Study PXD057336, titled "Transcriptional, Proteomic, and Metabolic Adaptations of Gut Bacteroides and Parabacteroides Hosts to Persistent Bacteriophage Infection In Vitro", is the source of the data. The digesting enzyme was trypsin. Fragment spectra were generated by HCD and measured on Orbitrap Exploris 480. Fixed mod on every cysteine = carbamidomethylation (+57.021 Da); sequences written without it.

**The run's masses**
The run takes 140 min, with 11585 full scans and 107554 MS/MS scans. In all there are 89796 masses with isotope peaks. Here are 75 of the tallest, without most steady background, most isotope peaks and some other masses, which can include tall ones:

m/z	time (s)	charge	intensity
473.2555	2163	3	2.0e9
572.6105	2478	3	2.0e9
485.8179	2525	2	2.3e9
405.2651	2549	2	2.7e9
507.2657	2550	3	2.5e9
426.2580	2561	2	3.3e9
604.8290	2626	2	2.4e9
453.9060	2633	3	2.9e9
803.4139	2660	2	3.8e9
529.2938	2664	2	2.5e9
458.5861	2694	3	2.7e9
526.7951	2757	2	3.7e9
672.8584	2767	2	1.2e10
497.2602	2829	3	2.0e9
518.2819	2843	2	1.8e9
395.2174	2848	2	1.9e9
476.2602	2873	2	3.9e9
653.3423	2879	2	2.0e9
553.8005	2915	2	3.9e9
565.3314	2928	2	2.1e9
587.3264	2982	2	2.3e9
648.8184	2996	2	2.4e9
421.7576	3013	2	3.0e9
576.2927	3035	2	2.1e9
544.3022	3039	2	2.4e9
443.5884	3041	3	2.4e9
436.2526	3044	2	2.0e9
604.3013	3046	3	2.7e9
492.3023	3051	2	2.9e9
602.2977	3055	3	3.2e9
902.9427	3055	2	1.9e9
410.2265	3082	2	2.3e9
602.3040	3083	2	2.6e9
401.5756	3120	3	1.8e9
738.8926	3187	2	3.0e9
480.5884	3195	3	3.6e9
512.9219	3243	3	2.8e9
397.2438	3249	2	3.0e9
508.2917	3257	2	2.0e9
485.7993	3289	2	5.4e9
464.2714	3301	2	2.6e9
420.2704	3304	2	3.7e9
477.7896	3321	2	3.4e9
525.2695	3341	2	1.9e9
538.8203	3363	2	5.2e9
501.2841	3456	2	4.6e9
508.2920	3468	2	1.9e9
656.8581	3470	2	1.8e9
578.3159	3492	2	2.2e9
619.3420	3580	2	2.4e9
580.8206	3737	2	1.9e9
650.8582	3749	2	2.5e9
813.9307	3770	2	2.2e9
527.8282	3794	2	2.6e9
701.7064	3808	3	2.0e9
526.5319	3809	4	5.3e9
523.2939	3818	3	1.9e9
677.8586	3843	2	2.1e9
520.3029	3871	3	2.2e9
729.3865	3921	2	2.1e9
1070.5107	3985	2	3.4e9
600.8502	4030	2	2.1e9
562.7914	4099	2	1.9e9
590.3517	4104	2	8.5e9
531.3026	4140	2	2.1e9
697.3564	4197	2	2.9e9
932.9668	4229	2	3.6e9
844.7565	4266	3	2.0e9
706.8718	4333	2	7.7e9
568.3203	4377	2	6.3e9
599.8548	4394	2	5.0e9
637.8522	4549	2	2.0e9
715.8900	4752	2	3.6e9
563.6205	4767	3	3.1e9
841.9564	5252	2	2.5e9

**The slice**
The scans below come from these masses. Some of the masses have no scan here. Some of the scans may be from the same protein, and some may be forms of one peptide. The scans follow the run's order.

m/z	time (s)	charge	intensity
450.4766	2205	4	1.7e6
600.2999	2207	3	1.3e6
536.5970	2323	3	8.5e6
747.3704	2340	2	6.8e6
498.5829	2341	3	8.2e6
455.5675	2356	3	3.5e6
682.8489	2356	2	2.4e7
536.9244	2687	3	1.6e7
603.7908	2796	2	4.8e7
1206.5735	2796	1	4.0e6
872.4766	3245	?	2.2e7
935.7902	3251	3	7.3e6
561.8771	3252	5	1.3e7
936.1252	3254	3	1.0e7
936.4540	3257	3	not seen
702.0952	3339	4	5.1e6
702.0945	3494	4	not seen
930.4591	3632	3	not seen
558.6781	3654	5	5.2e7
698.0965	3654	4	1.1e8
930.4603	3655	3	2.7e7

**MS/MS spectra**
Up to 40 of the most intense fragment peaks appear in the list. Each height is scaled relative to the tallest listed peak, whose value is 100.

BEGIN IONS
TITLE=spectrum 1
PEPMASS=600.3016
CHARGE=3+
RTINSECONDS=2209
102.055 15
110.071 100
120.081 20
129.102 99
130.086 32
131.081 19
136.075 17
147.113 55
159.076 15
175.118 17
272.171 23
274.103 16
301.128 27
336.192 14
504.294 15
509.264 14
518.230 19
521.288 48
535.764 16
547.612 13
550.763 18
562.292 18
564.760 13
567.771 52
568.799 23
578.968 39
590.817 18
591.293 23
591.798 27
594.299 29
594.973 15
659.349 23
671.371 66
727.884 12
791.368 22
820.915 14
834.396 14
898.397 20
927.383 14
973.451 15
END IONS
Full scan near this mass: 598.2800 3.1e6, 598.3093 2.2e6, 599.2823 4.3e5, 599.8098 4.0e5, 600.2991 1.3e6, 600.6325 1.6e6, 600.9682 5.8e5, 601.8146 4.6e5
Matched peaks:
147.113,y1 +K
671.371,y7
336.192,y7++
590.817,y12++
659.349,y13++ +H
727.884,y14++ +H
509.264,y15+++ +A
820.915,y16++ +D
547.612,y16+++
159.076,b2 +SA
274.103,b3 +D
564.760,b11++
791.368,b16++
129.102,y1-H2O
130.086,y1-NH3
301.128,b6-H2O++
973.451,b10-H2O
131.081,a2
594.299,parent-H2O+++
102.055,imm. E
110.071,imm. H
Rank 1: SADAHHLTASHPEGLGAK, probability 0.90

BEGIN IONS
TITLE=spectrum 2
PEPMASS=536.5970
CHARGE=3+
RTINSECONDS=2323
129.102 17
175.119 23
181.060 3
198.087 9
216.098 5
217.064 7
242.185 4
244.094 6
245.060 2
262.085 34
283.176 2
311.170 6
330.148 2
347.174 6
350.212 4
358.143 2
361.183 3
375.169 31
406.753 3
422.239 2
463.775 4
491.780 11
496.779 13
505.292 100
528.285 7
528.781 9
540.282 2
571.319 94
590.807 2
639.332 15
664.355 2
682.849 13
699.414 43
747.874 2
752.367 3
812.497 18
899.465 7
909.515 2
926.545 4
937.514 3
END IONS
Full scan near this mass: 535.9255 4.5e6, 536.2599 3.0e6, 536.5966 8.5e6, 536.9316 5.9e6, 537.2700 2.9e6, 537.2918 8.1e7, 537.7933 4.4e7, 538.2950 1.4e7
Matched peaks:
175.119,y1 +R
540.282,y10++
590.807,y11++ +T
639.332,y12++ +P
682.849,y13++ +S
244.094,b2 +NE
216.098,a2
Rank 1: NESPTTASRPFSASR, probability 0.90
Further peaks fit a co-eluting peptide: M(+15.99)NIKPLADR [z=2] - b2 262.085, y3 361.183, b3 375.169, y5 571.319, y6 699.414, y7 812.497, b8 899.465, y8 926.545

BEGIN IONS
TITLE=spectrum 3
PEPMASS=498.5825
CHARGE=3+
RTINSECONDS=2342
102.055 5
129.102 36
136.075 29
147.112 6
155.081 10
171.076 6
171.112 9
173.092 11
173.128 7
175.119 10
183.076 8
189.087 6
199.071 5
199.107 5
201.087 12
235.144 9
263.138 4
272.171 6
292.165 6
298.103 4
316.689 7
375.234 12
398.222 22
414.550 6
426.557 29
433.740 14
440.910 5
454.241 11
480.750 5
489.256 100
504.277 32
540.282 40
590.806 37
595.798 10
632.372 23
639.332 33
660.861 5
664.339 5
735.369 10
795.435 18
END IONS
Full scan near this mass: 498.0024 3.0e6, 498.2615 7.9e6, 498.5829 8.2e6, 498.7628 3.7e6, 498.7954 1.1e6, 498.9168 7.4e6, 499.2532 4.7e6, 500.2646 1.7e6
Compared with scan 2, this peptide measures about 114.04 Da lighter. The peaks in common include that scan's y1, y10++, y11++ and y12++.
Matched peaks:
175.119,y1 +R
664.339,y6
454.241,y8++ +SR
540.282,y10++ +TA
590.806,y11++ +T
639.332,y12++ +P
426.557,y12+++
480.750,y9-H2O++
199.071,b2-H2O
102.055,a1
189.087,a2
Rank 1: ESPTTASRPFSASR, probability 0.90

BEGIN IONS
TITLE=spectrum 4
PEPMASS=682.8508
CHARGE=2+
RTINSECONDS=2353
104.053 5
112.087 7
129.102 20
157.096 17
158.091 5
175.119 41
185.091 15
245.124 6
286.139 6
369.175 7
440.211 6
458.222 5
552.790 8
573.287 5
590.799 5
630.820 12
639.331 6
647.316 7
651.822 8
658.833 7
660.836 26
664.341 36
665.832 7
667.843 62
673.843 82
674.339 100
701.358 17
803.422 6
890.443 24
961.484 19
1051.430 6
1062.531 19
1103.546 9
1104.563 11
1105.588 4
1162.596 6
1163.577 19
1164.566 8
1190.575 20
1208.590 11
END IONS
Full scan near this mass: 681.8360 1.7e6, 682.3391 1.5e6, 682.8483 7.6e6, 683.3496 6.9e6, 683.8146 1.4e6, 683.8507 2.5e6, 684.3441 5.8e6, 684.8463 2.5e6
Relative to scan 3, the neutral mass is about 129.04 Da lighter. Recurring here: scan 3's y1, y6 and y12++.
Matched peaks:
175.119,y1 +R
664.341,y6
639.331,y12++
185.091,b2 +SP
286.139,b3 +T
458.222,b5 +TA
701.358,b7 +SR
1103.546,b11
1190.575,b12 +S
158.091,y1-NH3
245.124,y2-NH3
647.316,y6-NH3
890.443,y8-NH3
961.484,y9-NH3
1062.531,y10-NH3
1162.596,y11-H2O
1163.577,y11-NH3
630.820,y12-NH3++
369.175,b4-H2O
440.211,b5-H2O
157.096,a2
673.843,parent-H2O++
674.339,parent-NH3++
112.087,imm. R-NH3
Rank 1: SPTTASRPFSASR, probability 0.99

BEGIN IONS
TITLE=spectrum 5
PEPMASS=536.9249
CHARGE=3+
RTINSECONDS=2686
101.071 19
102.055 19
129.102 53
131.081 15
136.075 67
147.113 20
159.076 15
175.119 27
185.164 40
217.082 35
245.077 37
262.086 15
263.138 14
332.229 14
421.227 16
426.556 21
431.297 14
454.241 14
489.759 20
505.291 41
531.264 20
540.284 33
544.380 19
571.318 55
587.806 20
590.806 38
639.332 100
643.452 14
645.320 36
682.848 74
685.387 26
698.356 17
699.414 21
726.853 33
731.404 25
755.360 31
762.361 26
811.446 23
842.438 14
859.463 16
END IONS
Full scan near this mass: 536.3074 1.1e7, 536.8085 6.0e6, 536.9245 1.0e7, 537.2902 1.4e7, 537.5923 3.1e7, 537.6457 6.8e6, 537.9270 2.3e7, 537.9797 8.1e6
Against scan 2, the neutral mass is about 0.98 Da heavier. Recurring here: that scan's y1, y10++, y11++, y12++ and y13++. Shifted by that mass: that scan's b2 to 245.077.
Matched peaks:
175.119,y1 +R
454.241,y8++
489.759,y9++ +A
540.284,y10++ +T
590.806,y11++ +T
639.332,y12++ +P
426.556,y12+++
682.848,y13++ +S
245.077,b2 +N(+0.98)E
217.082,a2
102.055,imm. E
Rank 1: N(+0.98)ESPTTASRPFSASR, probability 0.98

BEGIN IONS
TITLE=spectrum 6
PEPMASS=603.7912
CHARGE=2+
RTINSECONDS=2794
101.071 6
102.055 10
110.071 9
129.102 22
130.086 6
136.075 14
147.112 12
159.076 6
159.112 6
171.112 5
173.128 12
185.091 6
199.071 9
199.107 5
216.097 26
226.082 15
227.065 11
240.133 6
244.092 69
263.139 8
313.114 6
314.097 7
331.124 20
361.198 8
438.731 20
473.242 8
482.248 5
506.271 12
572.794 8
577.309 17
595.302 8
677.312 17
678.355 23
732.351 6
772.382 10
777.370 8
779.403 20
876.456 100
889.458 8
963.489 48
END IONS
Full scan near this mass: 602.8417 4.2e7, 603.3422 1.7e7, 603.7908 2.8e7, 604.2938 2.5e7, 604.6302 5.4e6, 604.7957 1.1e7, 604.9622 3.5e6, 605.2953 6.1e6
Compared with scan 2, this peptide measures about 401.20 Da lighter. Shared peaks include that scan's b2. Moved by the same mass, divided by the ion's charge: scan 2's y12++ to 438.731 (y8++ here), y13++ to 482.248 (y9++ here).
Matched peaks:
263.139,y2 +PF
506.271,y4 +SR
577.309,y5 +A
678.355,y6 +T
779.403,y7 +T
876.456,y8 +P
438.731,y8++
963.489,y9 +S
482.248,y9++
244.092,b2 +NE
331.124,b3 +S
473.242,y9-H2O++
226.082,b2-H2O
227.065,b2-NH3
313.114,b3-H2O
314.097,b3-NH3
216.097,a2
159.076,internal AS
171.112,internal PT-CO
185.091,internal SP
199.107,internal PT
102.055,imm. E
Rank 1: NESPTTASRPF, probability 0.99

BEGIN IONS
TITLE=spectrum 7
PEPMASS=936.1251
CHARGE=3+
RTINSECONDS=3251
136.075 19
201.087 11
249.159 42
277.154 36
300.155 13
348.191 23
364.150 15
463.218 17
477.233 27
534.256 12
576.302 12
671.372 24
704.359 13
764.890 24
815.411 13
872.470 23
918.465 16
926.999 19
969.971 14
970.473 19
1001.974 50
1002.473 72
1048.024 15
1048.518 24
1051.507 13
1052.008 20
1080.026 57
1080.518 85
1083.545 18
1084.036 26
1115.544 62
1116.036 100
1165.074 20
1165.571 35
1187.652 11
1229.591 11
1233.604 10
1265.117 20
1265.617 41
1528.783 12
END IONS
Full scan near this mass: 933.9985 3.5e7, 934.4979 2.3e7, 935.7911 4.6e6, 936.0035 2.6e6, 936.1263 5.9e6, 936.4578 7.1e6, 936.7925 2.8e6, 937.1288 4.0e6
Matched peaks:
671.372,y7
1083.545,y11
1001.974,y20++
1051.507,y21++ +V
1080.026,y22++ +G
1115.544,y23++ +A
1165.074,y24++ +V
1229.591,y25++ +E
1265.117,y26++ +A
277.154,b2 +IY
348.191,b3 +A
477.233,b4 +E
576.302,b5 +V
704.359,b7 +AG
249.159,a2
201.087,internal AE
300.155,internal AEV
364.150,internal YAE
463.218,internal YAEV
136.075,imm. Y
1002.473,y20++ isotope
1052.008,y21++ isotope
1116.036,y23++ isotope
1165.571,y24++ isotope
1265.617,y26++ isotope
Rank 1: IYAEVAGVGMSADAHHLTASH(+15.99)PEGLGAK at M+1, probability 0.60 / IYAEVAGVGM(+15.99)SADAHHLTASHPEGLGAK at M+1, probability 0.25
Same sequence; the site is what is uncertain.

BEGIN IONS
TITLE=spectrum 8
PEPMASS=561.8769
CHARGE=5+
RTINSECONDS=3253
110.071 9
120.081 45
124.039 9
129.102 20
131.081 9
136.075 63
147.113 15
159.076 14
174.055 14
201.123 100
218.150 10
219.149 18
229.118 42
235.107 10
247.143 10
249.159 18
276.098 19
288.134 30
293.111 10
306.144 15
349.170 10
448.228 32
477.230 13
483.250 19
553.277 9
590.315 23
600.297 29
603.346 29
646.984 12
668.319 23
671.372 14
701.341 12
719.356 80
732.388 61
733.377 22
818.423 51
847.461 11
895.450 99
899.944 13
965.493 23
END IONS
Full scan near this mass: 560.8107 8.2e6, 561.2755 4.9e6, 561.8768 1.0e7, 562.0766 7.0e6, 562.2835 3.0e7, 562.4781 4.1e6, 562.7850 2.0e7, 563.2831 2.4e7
Matched peaks:
147.113,y1 +K
218.150,y2 +A
671.372,y7
899.944,y18++
600.297,y18+++
668.319,y20+++ +GM(+15.99)
701.341,y21+++ +V
477.230,b4
129.102,y1-H2O
201.123,y2-NH3
719.356,y14-NH3++
249.159,a2
229.118,internal EV
235.107,internal YA
110.071,imm. H
136.075,imm. Y
Rank 1: IYAEVAGVGM(+15.99)SADAHHLTASHPEGLGAK, probability 0.90
Further peaks fit a co-eluting peptide: ASFVELQDSK [z=2] - b2 159.076, b3 306.144, y3 349.170, y5 590.315, y7 818.423, y8 965.493

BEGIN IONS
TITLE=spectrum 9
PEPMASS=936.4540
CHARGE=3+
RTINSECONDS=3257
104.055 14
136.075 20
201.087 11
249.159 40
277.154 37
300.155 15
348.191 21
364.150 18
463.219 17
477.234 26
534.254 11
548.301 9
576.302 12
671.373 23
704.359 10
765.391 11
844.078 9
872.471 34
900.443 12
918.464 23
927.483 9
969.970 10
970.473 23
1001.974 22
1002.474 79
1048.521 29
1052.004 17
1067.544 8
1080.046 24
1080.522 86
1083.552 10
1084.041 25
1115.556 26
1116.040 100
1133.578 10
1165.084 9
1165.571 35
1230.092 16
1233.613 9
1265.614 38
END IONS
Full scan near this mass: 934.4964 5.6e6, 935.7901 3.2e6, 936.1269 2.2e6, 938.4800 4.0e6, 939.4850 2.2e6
Matched peaks:
671.373,y7
1067.544,y11
1001.974,y20++
1165.084,y24++
277.154,b2 +IY
348.191,b3 +A
477.234,b4 +E
576.302,b5 +V
704.359,b7 +AG
1165.571,b12
969.970,y20-CH4SO++
249.159,a2
300.155,internal AEV
364.150,internal YAE
463.219,internal YAEV
104.055,imm. M
136.075,imm. Y
970.473,y20-CH4SO++ isotope
1002.474,y20++ isotope
Rank 1: IYAEVAGVGM(+15.99)SADAHHLTASHPEGLGAK at M+2, probability 0.80

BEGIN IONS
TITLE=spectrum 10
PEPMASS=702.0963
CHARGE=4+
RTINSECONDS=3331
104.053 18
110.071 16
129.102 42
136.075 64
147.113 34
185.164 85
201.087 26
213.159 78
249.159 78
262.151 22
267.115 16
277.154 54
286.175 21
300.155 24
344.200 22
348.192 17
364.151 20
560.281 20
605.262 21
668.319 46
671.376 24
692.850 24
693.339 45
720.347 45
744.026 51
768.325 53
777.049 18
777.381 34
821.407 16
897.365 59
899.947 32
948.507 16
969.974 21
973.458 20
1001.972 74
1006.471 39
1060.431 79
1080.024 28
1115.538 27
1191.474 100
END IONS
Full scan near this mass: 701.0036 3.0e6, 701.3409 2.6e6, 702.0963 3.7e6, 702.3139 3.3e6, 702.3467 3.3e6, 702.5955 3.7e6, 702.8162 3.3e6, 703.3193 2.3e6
Same neutral mass as scan 8, in a different charge state. The peaks in common include scan 8's y1, y7, y18++ and y20+++.
Matched peaks:
147.113,y1 +K
671.376,y7
899.947,y18++
973.458,y19++ +M(+15.99)
1001.972,y20++ +G
668.319,y20+++
1080.024,y22++ +GV
720.347,y22+++
1115.538,y23++ +A
744.026,y23+++
777.049,y24+++ +V
277.154,b2 +IY
348.192,b3 +A
129.102,y1-H2O
969.974,y20-CH4SO++
249.159,a2
201.087,internal AE
286.175,internal LTA
300.155,internal AEV
364.151,internal YAE
104.053,imm. M
110.071,imm. H
136.075,imm. Y
777.381,y24+++ isotope
Rank 1: IYAEVAGVGM(+15.99)SADAHHLTASHPEGLGAK, probability 0.90
Further peaks fit a co-eluting peptide: VIMYEYNGGDSR [z=2] - b2 213.159, y2 262.151, b3 344.200, y6 605.262, y7 768.325, y8 897.365, y9 1060.431, y10 1191.474

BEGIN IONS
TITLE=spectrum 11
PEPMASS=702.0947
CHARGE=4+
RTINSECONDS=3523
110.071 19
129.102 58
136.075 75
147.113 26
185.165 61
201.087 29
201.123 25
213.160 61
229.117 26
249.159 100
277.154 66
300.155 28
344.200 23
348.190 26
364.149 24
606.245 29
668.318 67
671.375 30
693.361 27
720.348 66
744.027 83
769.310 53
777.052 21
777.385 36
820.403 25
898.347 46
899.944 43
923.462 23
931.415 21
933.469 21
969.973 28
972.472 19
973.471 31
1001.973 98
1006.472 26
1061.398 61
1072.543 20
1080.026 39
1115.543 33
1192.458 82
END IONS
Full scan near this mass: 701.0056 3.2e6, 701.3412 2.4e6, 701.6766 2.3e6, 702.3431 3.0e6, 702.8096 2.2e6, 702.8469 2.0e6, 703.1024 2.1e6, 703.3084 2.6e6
Same neutral mass as scan 8, in a different charge state, but 4 min later. The peaks in common include scan 8's y1, y7, y18++ and y20+++.
Matched peaks:
147.113,y1 +K
671.375,y7
899.944,y18++
973.471,y19++ +M(+15.99)
1001.973,y20++ +G
668.318,y20+++
1080.026,y22++ +GV
720.348,y22+++
1115.543,y23++ +A
744.027,y23+++
777.052,y24+++ +V
277.154,b2 +IY
348.190,b3 +A
129.102,y1-H2O
201.123,y2-NH3
969.973,y20-CH4SO++
249.159,a2
201.087,internal AE
229.117,internal EV
300.155,internal AEV
364.149,internal YAE
110.071,imm. H
136.075,imm. Y
777.385,y24+++ isotope
Rank 1: IYAEVAGVGM(+15.99)SADAHHLTASHPEGLGAK, probability 0.90

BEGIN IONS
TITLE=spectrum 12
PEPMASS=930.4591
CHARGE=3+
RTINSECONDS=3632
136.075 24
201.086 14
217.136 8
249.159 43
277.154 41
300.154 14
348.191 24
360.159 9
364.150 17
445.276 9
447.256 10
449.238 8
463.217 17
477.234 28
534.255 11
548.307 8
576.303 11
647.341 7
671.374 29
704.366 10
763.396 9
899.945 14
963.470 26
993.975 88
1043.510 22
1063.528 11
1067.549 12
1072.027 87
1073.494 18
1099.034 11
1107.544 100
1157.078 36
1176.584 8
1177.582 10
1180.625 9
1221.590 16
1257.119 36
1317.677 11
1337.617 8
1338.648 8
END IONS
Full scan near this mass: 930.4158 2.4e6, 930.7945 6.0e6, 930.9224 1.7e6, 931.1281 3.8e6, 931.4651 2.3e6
Compared with scan 8, this peptide measures about 15.99 Da lighter. Recurring here: that scan's b4, y7 and y18++.
Matched peaks:
445.276,y5
671.374,y7 +PE
1067.549,y11
1180.625,y12 +L
1317.677,y13 +H
763.396,y15++ +AH
899.945,y18++ +SAD
993.975,y20++ +GM
1043.510,y21++ +V
1072.027,y22++ +G
1107.544,y23++ +A
1157.078,y24++ +V
1221.590,y25++ +E
1257.119,y26++ +A
1338.648,y27++ +Y
277.154,b2 +IY
348.191,b3 +A
477.234,b4 +E
576.303,b5 +V
647.341,b6 +A
704.366,b7 +G
1099.034,y23-NH3++
249.159,a2
449.238,a4
548.307,a5
201.086,internal AE
300.154,internal AEV
364.150,internal YAE
463.217,internal YAEV
136.075,imm. Y
Rank 1: IYAEVAGVGMSADAHHLTASHPEGLGAK, probability 0.99

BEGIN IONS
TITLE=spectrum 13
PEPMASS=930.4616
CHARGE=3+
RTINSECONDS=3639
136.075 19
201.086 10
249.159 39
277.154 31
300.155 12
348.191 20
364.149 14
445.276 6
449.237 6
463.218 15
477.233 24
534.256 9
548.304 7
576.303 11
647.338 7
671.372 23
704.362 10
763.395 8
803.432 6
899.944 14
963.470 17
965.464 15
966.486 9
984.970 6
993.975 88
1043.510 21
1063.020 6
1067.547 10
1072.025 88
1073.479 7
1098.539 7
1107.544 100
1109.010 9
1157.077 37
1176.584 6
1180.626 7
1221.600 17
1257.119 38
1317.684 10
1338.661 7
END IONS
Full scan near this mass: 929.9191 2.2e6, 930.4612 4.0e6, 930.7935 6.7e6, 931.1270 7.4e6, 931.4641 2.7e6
The same precursor as scan 12 and at about the same time. Shared peaks include scan 12's y18++, y20++, y21++, y22++, y23++, y24++, y25++ and y26++.
Matched peaks:
445.276,y5
671.372,y7 +PE
1067.547,y11
1180.626,y12 +L
1317.684,y13 +H
763.395,y15++ +AH
899.944,y18++ +SAD
965.464,y19++ +M
993.975,y20++ +G
1043.510,y21++ +V
1072.025,y22++ +G
1107.544,y23++ +A
1157.077,y24++ +V
1221.600,y25++ +E
1257.119,y26++ +A
277.154,b2 +IY
348.191,b3 +A
477.233,b4 +E
576.303,b5 +V
647.338,b6 +A
704.362,b7 +G
803.432,b8 +V
984.970,y20-H2O++
1063.020,y22-H2O++
1098.539,y23-H2O++
249.159,a2
449.237,a4
548.304,a5
201.086,internal AE
300.155,internal AEV
364.149,internal YAE
463.218,internal YAEV
136.075,imm. Y
Rank 1: IYAEVAGVGMSADAHHLTASHPEGLGAK, probability 0.99

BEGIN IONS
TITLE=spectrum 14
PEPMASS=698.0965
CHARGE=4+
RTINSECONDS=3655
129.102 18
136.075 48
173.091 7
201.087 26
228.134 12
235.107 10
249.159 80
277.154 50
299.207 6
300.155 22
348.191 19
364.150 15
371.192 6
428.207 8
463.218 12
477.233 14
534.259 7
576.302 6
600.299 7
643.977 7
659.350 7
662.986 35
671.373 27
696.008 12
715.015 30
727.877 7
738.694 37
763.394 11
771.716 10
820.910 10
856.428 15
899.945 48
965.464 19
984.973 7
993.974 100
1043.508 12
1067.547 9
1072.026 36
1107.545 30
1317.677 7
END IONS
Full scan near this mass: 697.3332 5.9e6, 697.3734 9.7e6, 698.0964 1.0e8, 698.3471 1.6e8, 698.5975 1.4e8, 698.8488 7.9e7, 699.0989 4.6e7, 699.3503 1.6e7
Same neutral mass as scan 12, in a different charge state and at about the same time. The peaks in common include that scan's y11, y13, y15++, y18++, y20++, y21++, y22++ and y23++.
Matched peaks:
671.373,y7
1067.547,y11
1317.677,y13 +HL
659.350,y13++
727.877,y14++ +H
763.394,y15++ +A
820.910,y16++ +D
856.428,y17++ +A
899.945,y18++ +S
600.299,y18+++
965.464,y19++ +M
643.977,y19+++
993.974,y20++ +G
662.986,y20+++
1043.508,y21++ +V
696.008,y21+++
1072.026,y22++ +G
715.015,y22+++
1107.545,y23++ +A
738.694,y23+++
771.716,y24+++ +V
277.154,b2 +IY
348.191,b3 +A
477.233,b4 +E
576.302,b5 +V
129.102,y1-H2O
984.973,y20-H2O++
249.159,a2
173.091,internal TA
201.087,internal AE
228.134,internal VAG
235.107,internal YA
300.155,internal AEV
364.150,internal YAE
371.192,internal AEVA
463.218,internal YAEV
136.075,imm. Y
Rank 1: IYAEVAGVGMSADAHHLTASHPEGLGAK, probability 0.99

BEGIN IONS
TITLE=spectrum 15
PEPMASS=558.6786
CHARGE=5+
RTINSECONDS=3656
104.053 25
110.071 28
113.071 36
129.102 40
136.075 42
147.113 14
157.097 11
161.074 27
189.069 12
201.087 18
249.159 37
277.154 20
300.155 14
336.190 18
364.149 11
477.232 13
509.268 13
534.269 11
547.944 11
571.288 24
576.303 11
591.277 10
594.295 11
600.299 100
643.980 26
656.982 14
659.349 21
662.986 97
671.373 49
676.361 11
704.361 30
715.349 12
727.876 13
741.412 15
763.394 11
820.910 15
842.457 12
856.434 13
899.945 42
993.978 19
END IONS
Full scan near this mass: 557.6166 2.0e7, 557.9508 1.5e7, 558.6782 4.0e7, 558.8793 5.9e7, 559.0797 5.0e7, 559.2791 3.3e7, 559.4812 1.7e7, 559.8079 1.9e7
Same neutral mass as scan 14, at another charge and at about the same time. Recurring here: that scan's y15++, y16++, y17++, y18++, y18+++, y19+++, y20++ and y20+++.
Matched peaks:
147.113,y1 +K
671.373,y7
336.190,y7++
659.349,y13++
727.876,y14++ +H
763.394,y15++ +A
509.268,y15+++
820.910,y16++ +D
856.434,y17++ +A
571.288,y17+++
899.945,y18++ +S
600.299,y18+++
643.980,y19+++ +M
993.978,y20++ +G
662.986,y20+++
277.154,b2 +IY
477.232,b4 +AE
576.303,b5 +V
704.361,b7 +AG
129.102,y1-H2O
249.159,a2
157.097,internal GV
161.074,internal GM-CO
189.069,internal GM
201.087,internal AE
300.155,internal AEV
364.149,internal YAE
104.053,imm. M
110.071,imm. H
136.075,imm. Y
Rank 1: IYAEVAGVGMSADAHHLTASHPEGLGAK, probability 0.99

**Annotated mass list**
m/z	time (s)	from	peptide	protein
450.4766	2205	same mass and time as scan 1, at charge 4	SADAHHLTASHPEGLGAK	fabF
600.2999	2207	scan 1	SADAHHLTASHPEGLGAK	fabF
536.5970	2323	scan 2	NESPTTASRPFSASR	fabF
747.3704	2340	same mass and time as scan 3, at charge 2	ESPTTASRPFSASR	fabF
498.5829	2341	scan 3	ESPTTASRPFSASR	fabF
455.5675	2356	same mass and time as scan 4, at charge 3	SPTTASRPFSASR	fabF
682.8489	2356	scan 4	SPTTASRPFSASR	fabF
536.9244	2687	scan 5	N(+0.98)ESPTTASRPFSASR	fabF
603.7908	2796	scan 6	NESPTTASRPF	fabF
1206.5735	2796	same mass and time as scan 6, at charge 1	NESPTTASRPF	fabF
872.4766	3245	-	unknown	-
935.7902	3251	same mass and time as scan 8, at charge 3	IYAEVAGVGM(+15.99)SADAHHLTASHPEGLGAK	fabF
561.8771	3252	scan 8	IYAEVAGVGM(+15.99)SADAHHLTASHPEGLGAK	fabF
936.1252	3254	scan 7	IYAEVAGVGMSADAHHLTASH(+15.99)PEGLGAK at M+1 (site uncertain)	fabF
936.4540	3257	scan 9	IYAEVAGVGM(+15.99)SADAHHLTASHPEGLGAK at M+2 (uncertain)	fabF, if the peptide is right
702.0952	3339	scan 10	IYAEVAGVGM(+15.99)SADAHHLTASHPEGLGAK	fabF
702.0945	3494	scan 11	IYAEVAGVGM(+15.99)SADAHHLTASHPEGLGAK	fabF
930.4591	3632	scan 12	IYAEVAGVGMSADAHHLTASHPEGLGAK	fabF
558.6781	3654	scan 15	IYAEVAGVGMSADAHHLTASHPEGLGAK	fabF
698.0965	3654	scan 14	IYAEVAGVGMSADAHHLTASHPEGLGAK	fabF
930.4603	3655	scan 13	IYAEVAGVGMSADAHHLTASHPEGLGAK	fabF

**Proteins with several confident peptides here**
- Scans 1, 2, 3, 4, 5, 6, 7, 8, 10, 11, 12, 13, 14 and 15: 6 peptides of 3-oxoacyl-[acyl-carrier-protein] synthase 2 (fabF, A0A3E4KRX8, Bacteroides intestinalis). These scans cover residues 216-230 and 257-284 of its 421 residues. Scan 9 may belong here too.